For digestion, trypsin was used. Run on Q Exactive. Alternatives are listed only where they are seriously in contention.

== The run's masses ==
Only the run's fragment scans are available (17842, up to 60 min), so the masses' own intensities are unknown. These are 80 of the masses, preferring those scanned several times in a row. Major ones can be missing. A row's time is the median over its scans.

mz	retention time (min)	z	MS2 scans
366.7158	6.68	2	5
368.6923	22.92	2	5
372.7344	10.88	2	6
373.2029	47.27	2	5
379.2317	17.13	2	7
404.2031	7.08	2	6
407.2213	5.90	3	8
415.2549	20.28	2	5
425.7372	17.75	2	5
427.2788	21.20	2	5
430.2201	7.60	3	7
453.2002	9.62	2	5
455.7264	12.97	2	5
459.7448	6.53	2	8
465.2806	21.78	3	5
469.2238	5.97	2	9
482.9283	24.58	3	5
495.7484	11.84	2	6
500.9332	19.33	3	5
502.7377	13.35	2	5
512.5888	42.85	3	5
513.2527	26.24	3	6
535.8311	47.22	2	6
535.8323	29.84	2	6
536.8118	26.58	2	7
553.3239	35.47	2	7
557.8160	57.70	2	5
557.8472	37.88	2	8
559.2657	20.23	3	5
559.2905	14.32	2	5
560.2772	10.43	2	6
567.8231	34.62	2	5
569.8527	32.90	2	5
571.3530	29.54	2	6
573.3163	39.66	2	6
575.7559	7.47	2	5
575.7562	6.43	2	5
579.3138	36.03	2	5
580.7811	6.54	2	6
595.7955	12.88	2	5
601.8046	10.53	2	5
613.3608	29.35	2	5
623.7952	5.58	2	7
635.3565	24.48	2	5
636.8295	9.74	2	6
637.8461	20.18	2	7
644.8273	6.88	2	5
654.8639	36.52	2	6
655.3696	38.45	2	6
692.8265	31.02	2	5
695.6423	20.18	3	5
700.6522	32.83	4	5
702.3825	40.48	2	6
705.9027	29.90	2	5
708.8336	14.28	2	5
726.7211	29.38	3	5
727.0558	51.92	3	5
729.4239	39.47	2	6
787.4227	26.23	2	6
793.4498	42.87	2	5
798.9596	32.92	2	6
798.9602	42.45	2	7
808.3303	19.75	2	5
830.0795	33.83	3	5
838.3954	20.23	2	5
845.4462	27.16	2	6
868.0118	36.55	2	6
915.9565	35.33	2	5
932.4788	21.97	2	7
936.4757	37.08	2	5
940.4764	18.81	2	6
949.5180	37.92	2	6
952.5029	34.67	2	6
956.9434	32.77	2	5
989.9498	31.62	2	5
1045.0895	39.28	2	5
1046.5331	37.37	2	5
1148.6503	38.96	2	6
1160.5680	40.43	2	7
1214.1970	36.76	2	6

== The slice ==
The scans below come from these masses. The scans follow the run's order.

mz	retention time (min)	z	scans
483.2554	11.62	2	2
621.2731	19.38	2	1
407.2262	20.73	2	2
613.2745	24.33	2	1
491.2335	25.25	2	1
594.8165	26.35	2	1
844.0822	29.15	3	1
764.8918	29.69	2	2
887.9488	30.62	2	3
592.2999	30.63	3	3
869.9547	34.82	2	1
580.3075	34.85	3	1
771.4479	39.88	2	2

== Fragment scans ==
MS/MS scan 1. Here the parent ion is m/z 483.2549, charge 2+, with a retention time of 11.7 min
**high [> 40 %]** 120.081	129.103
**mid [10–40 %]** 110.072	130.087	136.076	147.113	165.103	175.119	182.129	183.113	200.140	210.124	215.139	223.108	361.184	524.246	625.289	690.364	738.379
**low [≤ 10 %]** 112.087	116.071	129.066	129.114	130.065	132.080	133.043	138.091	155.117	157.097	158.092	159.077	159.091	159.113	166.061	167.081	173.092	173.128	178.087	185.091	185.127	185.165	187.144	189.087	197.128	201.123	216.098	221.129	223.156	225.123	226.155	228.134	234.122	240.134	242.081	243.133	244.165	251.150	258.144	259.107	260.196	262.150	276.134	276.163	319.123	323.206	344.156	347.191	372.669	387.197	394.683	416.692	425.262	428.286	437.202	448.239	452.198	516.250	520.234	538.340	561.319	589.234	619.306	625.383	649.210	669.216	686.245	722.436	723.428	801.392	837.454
Peptide candidates:
1. QVLTYGER (99%)
Peak annotations:
175.119 y1
738.379 y6
200.140 a2
625.289 y5
136.076 immonium Y
524.246 y4
210.124 b2-18
361.184 y3
158.092 y1-17
228.134 b2
112.087 immonium R-17
323.206 b3-18
344.156 y3-17
837.454 y7
129.114 immonium R

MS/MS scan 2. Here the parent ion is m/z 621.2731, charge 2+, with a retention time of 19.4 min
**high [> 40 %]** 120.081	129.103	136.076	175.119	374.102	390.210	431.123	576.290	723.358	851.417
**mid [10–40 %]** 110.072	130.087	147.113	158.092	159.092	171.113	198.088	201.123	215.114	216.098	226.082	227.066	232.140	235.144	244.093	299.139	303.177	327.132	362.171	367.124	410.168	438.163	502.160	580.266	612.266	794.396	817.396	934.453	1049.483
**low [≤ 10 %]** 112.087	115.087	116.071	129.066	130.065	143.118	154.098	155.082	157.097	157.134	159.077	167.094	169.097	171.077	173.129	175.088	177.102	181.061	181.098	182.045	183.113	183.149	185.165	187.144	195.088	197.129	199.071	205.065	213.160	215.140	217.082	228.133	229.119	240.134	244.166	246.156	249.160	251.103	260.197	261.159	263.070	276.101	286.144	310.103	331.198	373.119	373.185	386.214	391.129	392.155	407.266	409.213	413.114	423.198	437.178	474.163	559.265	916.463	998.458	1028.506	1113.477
Peptide candidates:
1. QDM(ox)GAFWSAGR (99%)
Peak annotations:
723.358 y6
431.123 b4-17
390.210 y4
576.290 y5
851.417 y8
374.102 b3-17
175.119 y1
120.081 immonium F
226.082 b2-18
934.453 y9-64
794.396 y7
502.160 b5-17
232.140 y2
303.177 y3
327.132 b3-64
244.093 b2
159.092 immonium W
1049.483 y10-64
227.066 b2-17
158.092 y1-17
215.114 y2-17
216.098 a2
612.266 p-18^2
205.065 internal M(ox)G
998.458 y9
373.185 y4-17
129.066 internal GA
1113.477 y10
373.119 b3-18
276.101 internal M(ox)GA
112.087 immonium R-17
263.070 internal DM(ox)
391.129 b3
559.265 y5-17
159.077 internal SA

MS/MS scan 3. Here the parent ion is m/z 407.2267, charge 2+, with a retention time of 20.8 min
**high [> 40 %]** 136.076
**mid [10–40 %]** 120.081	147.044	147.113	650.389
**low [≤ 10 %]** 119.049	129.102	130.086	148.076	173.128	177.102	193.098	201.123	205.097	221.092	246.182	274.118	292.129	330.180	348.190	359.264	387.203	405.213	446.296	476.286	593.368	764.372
Peptide candidates:
1. YGFSLVK (90%)
Peak annotations:
136.076 immonium Y
120.081 immonium F
650.389 y6
147.113 y1
246.182 y2
130.086 y1-17
129.102 y1-18
292.129 internal GFS
221.092 b2
274.118 internal GFS-18
193.098 a2
201.123 internal SL
593.368 y5
446.296 y4
330.180 internal FSL-18
405.213 internal GFSL
173.128 internal SL-28
205.097 internal GF
177.102 internal GF-28
359.264 y3
348.190 internal FSL

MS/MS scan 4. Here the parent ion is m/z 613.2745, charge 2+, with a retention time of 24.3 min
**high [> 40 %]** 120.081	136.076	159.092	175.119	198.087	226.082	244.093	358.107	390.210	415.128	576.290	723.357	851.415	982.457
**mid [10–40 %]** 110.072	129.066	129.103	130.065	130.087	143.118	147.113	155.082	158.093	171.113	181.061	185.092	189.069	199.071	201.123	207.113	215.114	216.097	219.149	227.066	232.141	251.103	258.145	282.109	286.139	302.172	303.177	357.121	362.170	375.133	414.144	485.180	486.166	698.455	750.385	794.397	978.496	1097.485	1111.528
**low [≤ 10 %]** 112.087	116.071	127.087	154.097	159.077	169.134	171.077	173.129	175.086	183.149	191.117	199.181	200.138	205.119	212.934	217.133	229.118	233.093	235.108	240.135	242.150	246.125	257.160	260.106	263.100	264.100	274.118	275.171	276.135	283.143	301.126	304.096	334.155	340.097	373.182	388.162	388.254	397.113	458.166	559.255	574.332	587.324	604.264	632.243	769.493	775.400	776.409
Against scan 2, the neutral mass is about 16.00 Da lighter. The peaks in common include scan 2's y1, y2, y3, y4, y5, y6, y7 and y8. Moved by the same mass: that scan's b3 to 375.133, y9 to 982.457, y10 to 1097.485.
Peptide candidates:
1. QDMGAFWSAGR (99%)
Peak annotations:
723.357 y6
390.210 y4
576.290 y5
415.128 b4-17
120.081 immonium F
851.415 y8
226.082 b2-18
982.457 y9
358.107 b3-17
244.093 b2
175.119 y1
159.092 immonium W
227.066 b2-17
303.177 y3
794.397 y7
486.166 b5-17
216.097 a2
232.141 y2
1097.485 y10
375.133 b3
158.093 y1-17
414.144 b4-18
129.066 internal GA
357.121 b3-18
215.114 y2-17
189.069 internal MG
485.180 b5-18
260.106 internal MGA
334.155 internal FW
112.087 immonium R-17
604.264 p-18^2
274.118 internal WS
246.125 internal WS-28
373.182 y4-17
304.096 internal DMG
159.077 internal SA
276.135 internal GAF

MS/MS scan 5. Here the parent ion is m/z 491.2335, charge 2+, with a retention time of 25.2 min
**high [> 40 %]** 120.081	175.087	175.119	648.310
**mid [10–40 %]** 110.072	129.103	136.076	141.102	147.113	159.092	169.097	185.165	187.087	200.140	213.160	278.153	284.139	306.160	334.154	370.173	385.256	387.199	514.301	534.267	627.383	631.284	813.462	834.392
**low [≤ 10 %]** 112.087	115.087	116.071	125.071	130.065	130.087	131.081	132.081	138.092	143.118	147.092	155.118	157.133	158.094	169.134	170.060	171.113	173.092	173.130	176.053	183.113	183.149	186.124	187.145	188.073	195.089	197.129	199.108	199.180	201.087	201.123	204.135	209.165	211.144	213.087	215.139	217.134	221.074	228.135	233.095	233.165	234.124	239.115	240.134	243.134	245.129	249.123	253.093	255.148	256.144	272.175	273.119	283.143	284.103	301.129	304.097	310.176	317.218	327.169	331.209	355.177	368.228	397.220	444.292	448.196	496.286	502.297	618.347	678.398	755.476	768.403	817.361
Peptide candidates:
1. FWNFPDR (90%)
Peak annotations:
120.081 immonium F
648.310 y5
175.119 y1
159.092 immonium W
306.160 a2
534.267 y4
387.199 y3
370.173 y3-17
631.284 y5-17
334.154 b2
834.392 y6
158.094 y1-17
112.087 immonium R-17
817.361 y6-17
273.119 y2-17
448.196 b3
Likely also present: APWLEPLR, charge 2, m/z 491.28; its peaks: b2 169.097, b3 355.177, y3 385.256, y4 514.301, y5 627.383, y6 813.462

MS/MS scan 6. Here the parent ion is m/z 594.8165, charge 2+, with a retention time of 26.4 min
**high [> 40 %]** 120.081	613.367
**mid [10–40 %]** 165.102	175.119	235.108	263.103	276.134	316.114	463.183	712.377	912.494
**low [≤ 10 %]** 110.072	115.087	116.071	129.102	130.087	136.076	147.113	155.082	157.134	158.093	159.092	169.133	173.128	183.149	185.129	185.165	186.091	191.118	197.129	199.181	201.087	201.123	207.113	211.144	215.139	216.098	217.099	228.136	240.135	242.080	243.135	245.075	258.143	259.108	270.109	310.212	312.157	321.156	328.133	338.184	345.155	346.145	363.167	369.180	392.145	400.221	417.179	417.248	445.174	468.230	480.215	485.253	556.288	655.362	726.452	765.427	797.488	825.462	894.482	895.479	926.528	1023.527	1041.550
Peptide candidates:
1. FDEAIPVLER (98%)
Peak annotations:
120.081 immonium F
613.367 y5
175.119 y1
263.103 b2
316.114 internal DEA
235.108 a2
463.183 b4
392.145 b3
797.488 y7
726.452 y6
926.528 y8
183.149 internal IP-28
201.087 internal EA
245.075 internal DE
1041.550 y9
211.144 internal IP
197.129 internal PV
157.134 internal AI-28
169.133 internal PV-28
310.212 internal IPV
158.093 y1-17
185.129 internal AI
400.221 y3-17
445.174 b4-18
417.248 y3
215.139 internal LE-28
243.135 internal LE

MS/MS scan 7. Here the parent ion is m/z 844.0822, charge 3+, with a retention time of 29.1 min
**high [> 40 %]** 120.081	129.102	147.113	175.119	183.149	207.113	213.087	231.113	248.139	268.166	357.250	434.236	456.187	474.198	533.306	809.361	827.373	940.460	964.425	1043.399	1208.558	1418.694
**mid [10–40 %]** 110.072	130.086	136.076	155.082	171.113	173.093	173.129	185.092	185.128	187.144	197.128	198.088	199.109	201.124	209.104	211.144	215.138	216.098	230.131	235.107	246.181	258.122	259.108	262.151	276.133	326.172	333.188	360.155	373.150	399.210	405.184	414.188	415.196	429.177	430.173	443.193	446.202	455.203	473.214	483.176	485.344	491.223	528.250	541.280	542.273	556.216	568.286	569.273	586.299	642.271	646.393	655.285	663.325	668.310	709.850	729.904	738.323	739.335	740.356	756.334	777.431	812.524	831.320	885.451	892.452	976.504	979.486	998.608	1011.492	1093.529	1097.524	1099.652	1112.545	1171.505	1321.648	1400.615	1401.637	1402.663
Peptide candidates:
1. AHTDMVTAIATPIDNSDMIVTASR (99%)
Peak annotations:
827.373 b8
1418.694 y13
1208.558 y11
533.306 y5
175.119 y1
809.361 b8-18
940.460 b9
434.236 y4
209.104 b2
405.184 b8-18^2
1093.529 y10
655.285 b6
777.431 y7
326.172 internal PID
892.452 y8
1011.492 b10
979.486 y9
110.072 immonium H
646.393 y6
738.323 b7-18
756.334 b7
333.188 y3
556.216 b5
1321.648 y12
262.151 y2
709.850 y13^2
1112.545 b11
414.188 b8^2
642.271 internal PIDNSD

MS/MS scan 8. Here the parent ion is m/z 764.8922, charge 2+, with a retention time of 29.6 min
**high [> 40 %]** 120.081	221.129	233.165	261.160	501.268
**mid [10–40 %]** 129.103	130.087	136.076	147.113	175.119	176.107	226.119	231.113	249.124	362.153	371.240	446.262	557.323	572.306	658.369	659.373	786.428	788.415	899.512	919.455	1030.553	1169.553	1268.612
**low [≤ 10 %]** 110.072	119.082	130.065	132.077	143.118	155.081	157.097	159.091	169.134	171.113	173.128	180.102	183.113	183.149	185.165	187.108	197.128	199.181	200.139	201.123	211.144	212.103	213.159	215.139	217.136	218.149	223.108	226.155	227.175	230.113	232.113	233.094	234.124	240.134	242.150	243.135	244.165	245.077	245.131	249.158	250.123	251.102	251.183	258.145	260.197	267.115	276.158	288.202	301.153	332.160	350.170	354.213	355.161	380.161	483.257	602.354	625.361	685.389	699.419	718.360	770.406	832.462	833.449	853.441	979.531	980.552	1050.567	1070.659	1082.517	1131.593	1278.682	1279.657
Peptide candidates: unidentified

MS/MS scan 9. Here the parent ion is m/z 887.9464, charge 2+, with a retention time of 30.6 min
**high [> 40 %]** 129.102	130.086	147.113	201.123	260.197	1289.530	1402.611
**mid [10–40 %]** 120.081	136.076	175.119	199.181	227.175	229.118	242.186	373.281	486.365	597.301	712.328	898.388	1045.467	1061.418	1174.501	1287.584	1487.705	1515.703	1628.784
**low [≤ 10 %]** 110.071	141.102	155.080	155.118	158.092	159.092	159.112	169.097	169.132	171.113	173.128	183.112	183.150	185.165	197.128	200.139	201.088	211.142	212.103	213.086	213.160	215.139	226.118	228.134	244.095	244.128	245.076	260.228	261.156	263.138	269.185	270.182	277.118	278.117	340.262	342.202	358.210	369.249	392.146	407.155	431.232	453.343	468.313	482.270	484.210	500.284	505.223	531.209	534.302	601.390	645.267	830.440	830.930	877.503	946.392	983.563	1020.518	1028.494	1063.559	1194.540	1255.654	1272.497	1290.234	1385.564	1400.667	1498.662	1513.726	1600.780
Peptide candidates:
1. DIPRDDGEFEDLLIK (99%)
Peak annotations:
1289.530 b11
147.113 y1
260.197 y2
129.102 y1-18
130.086 y1-17
201.123 a2
1402.611 b12
1515.703 b13
229.118 b2
373.281 y3
1174.501 b10
486.365 y4
120.081 immonium F
898.388 b8
712.328 b6
227.175 internal LL
199.181 internal LL-28
1487.705 a13
242.186 y2-18
1628.784 b14
597.301 b5
1045.467 b9
392.146 internal FED
1600.780 a14
645.267 b11^2
1063.559 y9
601.390 y5
245.076 internal ED
342.202 internal DLL
277.118 internal EF
183.150 internal IP-28
1272.497 b11-17
1498.662 b13-17
877.503 y7
482.270 b4
830.440 y14^2
211.142 internal IP
340.262 internal LLI

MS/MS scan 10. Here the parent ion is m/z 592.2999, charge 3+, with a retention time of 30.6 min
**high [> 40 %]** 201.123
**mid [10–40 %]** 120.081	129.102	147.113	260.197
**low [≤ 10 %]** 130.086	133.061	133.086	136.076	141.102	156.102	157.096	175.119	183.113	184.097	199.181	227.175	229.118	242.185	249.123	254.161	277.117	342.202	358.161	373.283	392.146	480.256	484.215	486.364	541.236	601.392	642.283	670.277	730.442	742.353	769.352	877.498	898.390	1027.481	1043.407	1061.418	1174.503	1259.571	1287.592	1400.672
The same neutral mass as scan 9, at another charge and at about the same time. Shared peaks include scan 9's b8, b10, y1, y2, y3, y4, y5 and y7.
Peptide candidates:
1. DIPRDDGEFEDLLIK (99%)
Peak annotations:
201.123 a2
120.081 immonium F
129.102 y1-18
147.113 y1
260.197 y2
229.118 b2
670.277 internal PRDDGE
130.086 y1-17
898.390 b8
1174.503 b10
730.442 y6
601.392 y5
373.283 y3
484.215 internal PRDD
342.202 internal DLL
249.123 internal EF-28
254.161 internal PR
486.364 y4
358.161 internal EDL
877.498 y7
541.236 internal PRDDG
277.117 internal EF
199.181 internal LL-28
392.146 internal FED
227.175 internal LL
769.352 b7
242.185 y2-18

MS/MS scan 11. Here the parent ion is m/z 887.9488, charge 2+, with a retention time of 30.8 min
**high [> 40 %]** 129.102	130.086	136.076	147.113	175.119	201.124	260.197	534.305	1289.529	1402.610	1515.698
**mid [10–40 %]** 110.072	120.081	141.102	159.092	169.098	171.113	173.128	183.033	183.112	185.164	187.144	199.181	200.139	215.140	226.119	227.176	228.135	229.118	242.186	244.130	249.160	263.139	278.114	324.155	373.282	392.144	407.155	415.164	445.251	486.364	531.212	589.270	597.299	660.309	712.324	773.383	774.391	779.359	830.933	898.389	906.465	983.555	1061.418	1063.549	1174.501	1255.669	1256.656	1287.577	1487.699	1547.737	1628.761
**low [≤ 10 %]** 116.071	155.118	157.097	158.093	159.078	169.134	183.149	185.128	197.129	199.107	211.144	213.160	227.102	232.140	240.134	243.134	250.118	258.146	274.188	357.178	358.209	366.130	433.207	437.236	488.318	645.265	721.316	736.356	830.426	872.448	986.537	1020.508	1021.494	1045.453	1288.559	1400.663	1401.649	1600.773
The same precursor as scan 9 and at about the same time. Recurring here: scan 9's b12, b13, b14, y1, y2, y3, y4 and y14^2.
Peptide candidates:
1. DIPRDDGEFEDLLIK (99%)
Peak annotations:
1289.529 b11
129.102 y1-18
147.113 y1
260.197 y2
201.124 a2
130.086 y1-17
1515.698 b13
1402.610 b12
120.081 immonium F
229.118 b2
486.364 y4
1174.501 b10
373.282 y3
712.324 b6
898.389 b8
1487.699 a13
830.933 y14^2 M+1
392.144 internal FED
1628.761 b14
597.299 b5
242.186 y2-18
830.426 y14^2
645.265 b11^2
1045.453 b9

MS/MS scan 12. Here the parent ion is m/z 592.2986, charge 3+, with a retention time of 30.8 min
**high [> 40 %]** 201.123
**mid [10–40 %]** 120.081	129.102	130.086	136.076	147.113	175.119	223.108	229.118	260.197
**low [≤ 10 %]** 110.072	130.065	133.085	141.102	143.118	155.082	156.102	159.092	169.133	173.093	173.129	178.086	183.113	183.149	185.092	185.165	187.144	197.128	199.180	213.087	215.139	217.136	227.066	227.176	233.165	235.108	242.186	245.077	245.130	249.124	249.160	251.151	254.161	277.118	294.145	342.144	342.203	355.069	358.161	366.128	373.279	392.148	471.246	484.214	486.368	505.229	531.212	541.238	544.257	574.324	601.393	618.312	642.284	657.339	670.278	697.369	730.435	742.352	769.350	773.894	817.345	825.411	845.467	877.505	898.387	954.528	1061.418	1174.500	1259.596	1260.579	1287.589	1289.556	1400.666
The same precursor as scan 10 and at about the same time. Shared peaks include that scan's b10, y1, y2, y3, y4, y5, y6 and y7.
Peptide candidates:
1. DIPRDDGEFEDLLIK (99%)
Peak annotations:
201.123 a2
120.081 immonium F
147.113 y1
129.102 y1-18
260.197 y2
130.086 y1-17
229.118 b2
670.278 internal PRDDGE
898.387 b8
484.214 internal PRDD
187.144 y3^2
730.435 y6
877.505 y7
601.393 y5
1174.500 b10
486.368 y4
373.279 y3
773.894 y13^2
358.161 internal EDL
541.238 internal PRDDG
199.180 internal LL-28
227.176 internal LL
342.203 internal DLL
249.124 internal EF-28
392.148 internal FED
277.118 internal EF
242.186 y2-18
245.077 internal ED
471.246 internal EDLL
769.350 b7
505.229 internal FEDL
227.066 internal ED-18
254.161 internal PR

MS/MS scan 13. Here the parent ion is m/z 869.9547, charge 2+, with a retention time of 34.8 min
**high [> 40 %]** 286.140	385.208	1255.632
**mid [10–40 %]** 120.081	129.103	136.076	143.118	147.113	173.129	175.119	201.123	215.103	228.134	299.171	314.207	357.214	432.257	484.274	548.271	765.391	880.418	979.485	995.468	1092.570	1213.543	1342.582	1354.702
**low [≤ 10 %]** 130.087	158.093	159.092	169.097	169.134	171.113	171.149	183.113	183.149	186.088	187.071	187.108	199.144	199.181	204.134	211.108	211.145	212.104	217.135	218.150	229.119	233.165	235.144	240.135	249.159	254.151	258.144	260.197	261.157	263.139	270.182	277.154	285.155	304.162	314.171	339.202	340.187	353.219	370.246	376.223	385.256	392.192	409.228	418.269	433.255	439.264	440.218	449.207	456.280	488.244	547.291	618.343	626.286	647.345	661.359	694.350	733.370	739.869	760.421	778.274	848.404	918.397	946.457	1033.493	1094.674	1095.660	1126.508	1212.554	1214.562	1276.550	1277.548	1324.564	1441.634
Peptide candidates:
1. VDAVVYLVDAFDKER (99%)
Peak annotations:
286.140 b3
385.208 b4
1255.632 y10
979.485 y8
1092.570 y9
880.418 y7
1354.702 y11
765.391 y6
357.214 a4
215.103 b2
432.257 y3
175.119 y1
120.081 immonium F
136.076 immonium Y
143.118 internal AV-28
484.274 b5
171.113 internal AV
263.139 internal VY
694.350 y5
270.182 internal AVV
258.144 a3
647.345 b6
199.144 internal VV
249.159 internal YL-28
235.144 internal VY-28
187.108 a2
171.149 internal VV-28
456.280 a5
376.223 internal VYL
304.162 y2
277.154 internal YL
158.093 y1-17
760.421 b7
187.071 internal DA

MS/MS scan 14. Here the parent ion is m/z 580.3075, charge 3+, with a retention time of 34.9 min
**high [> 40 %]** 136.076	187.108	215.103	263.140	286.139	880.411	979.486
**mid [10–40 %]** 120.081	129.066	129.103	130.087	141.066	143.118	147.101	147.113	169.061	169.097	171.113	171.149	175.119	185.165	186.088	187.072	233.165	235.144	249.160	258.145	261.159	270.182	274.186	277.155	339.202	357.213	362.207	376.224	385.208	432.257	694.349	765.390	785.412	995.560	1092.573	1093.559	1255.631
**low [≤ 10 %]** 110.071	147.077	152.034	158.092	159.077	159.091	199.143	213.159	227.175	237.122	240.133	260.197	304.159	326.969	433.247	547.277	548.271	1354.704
The same neutral mass as scan 13, in a different charge state and at about the same time. The peaks in common include scan 13's y3, y5, y6, y7, y8, y9, y10 and y11.
Peptide candidates:
1. VDAVVYLVDAFDKER (99%)
Peak annotations:
286.139 b3
215.103 b2
136.076 immonium Y
979.486 y8
880.411 y7
263.140 internal VY
187.108 a2
175.119 y1
249.160 internal YL-28
143.118 internal AV-28
432.257 y3
765.390 y6
1092.573 y9
235.144 internal VY-28
171.113 internal AV
277.155 internal YL
120.081 immonium F
1255.631 y10
270.182 internal AVV
187.072 internal DA
376.224 internal VYL
385.208 b4
694.349 y5
171.149 internal VV-28
258.145 a3
185.165 internal LV-28
357.213 a4
362.207 internal VVY
199.143 internal VV
159.077 internal DA-28
158.092 y1-17
433.247 internal AVVY
1354.704 y11
213.159 internal LV
304.159 y2
547.277 y4

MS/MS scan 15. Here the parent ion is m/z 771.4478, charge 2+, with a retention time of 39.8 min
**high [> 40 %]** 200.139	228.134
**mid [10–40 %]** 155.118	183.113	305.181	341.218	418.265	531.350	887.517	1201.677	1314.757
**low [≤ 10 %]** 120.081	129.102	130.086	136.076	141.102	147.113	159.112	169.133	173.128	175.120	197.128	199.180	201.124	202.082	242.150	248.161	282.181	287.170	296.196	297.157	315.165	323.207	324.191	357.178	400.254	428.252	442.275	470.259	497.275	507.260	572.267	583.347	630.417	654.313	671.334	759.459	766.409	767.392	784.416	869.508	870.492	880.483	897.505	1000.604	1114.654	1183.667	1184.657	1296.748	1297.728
Peptide candidates:
1. NILSNLQEVILGTK (99%)
Peak annotations:
200.139 a2
228.134 b2
1201.677 y11
418.265 y4
305.181 y3
341.218 b3
1314.757 y12
183.113 internal LS-18
887.517 y8
531.350 y5
759.459 y7
129.102 y1-18
147.113 y1
315.165 internal LSN
1114.654 y10
630.417 y6
1000.604 y9
201.124 internal LS
870.492 y8-17
130.086 y1-17
202.082 internal SN
248.161 y2
324.191 b3-17
323.207 b3-18
173.128 internal LS-28
357.178 internal QEV
428.252 b4
1184.657 y11-17
470.259 internal LQEV
297.157 internal LSN-18
869.508 y8-18
400.254 y4-18
1297.728 y12-17
287.170 y3-18
1296.748 y12-18
766.409 b7-17
1183.667 y11-18
242.150 internal LQ

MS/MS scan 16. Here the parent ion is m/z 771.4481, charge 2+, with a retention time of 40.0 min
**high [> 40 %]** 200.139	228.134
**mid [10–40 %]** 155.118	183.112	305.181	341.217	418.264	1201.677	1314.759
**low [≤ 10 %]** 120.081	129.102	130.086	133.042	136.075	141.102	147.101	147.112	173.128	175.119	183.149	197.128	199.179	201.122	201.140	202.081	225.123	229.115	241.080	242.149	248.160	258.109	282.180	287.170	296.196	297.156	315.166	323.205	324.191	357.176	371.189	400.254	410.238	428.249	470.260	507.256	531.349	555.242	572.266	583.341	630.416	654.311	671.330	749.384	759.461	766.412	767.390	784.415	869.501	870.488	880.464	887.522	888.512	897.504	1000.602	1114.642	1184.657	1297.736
The same precursor as scan 15 and at about the same time. Recurring here: scan 15's y5, y6, y7, y8, y9, y10, y11 and y12.
Peptide candidates:
1. NILSNLQEVILGTK (99%)
Peak annotations:
200.139 a2
228.134 b2
1201.677 y11
418.264 y4
341.217 b3
305.181 y3
183.112 internal LS-18
1314.759 y12
531.349 y5
887.522 y8
759.461 y7
147.112 y1
129.102 y1-18
1000.602 y9
1114.642 y10
315.166 internal LSN
201.140 a2 M+1
201.122 internal LS
630.416 y6
130.086 y1-17
870.488 y8-17
202.081 internal SN
428.249 b4
357.176 internal QEV
173.128 internal LS-28
323.205 b3-18
470.260 internal LQEV
400.254 y4-18
248.160 y2
869.501 y8-18
297.156 internal LSN-18
242.149 internal LQ
287.170 y3-18
410.238 b4-18
1184.657 y11-17
324.191 b3-17
1297.736 y12-17
371.189 internal LQE
258.109 internal QE
766.412 b7-17

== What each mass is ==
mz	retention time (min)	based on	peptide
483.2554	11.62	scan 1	QVLTYGER
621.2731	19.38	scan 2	QDM(ox)GAFWSAGR
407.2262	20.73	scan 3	YGFSLVK
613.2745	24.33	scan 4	QDMGAFWSAGR
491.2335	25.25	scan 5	FWNFPDR
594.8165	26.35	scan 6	FDEAIPVLER
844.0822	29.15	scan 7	AHTDMVTAIATPIDNSDMIVTASR
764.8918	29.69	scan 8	unassigned
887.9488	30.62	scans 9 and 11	DIPRDDGEFEDLLIK
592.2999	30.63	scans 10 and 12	DIPRDDGEFEDLLIK
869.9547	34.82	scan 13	VDAVVYLVDAFDKER
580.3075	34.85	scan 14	VDAVVYLVDAFDKER
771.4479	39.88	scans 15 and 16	NILSNLQEVILGTK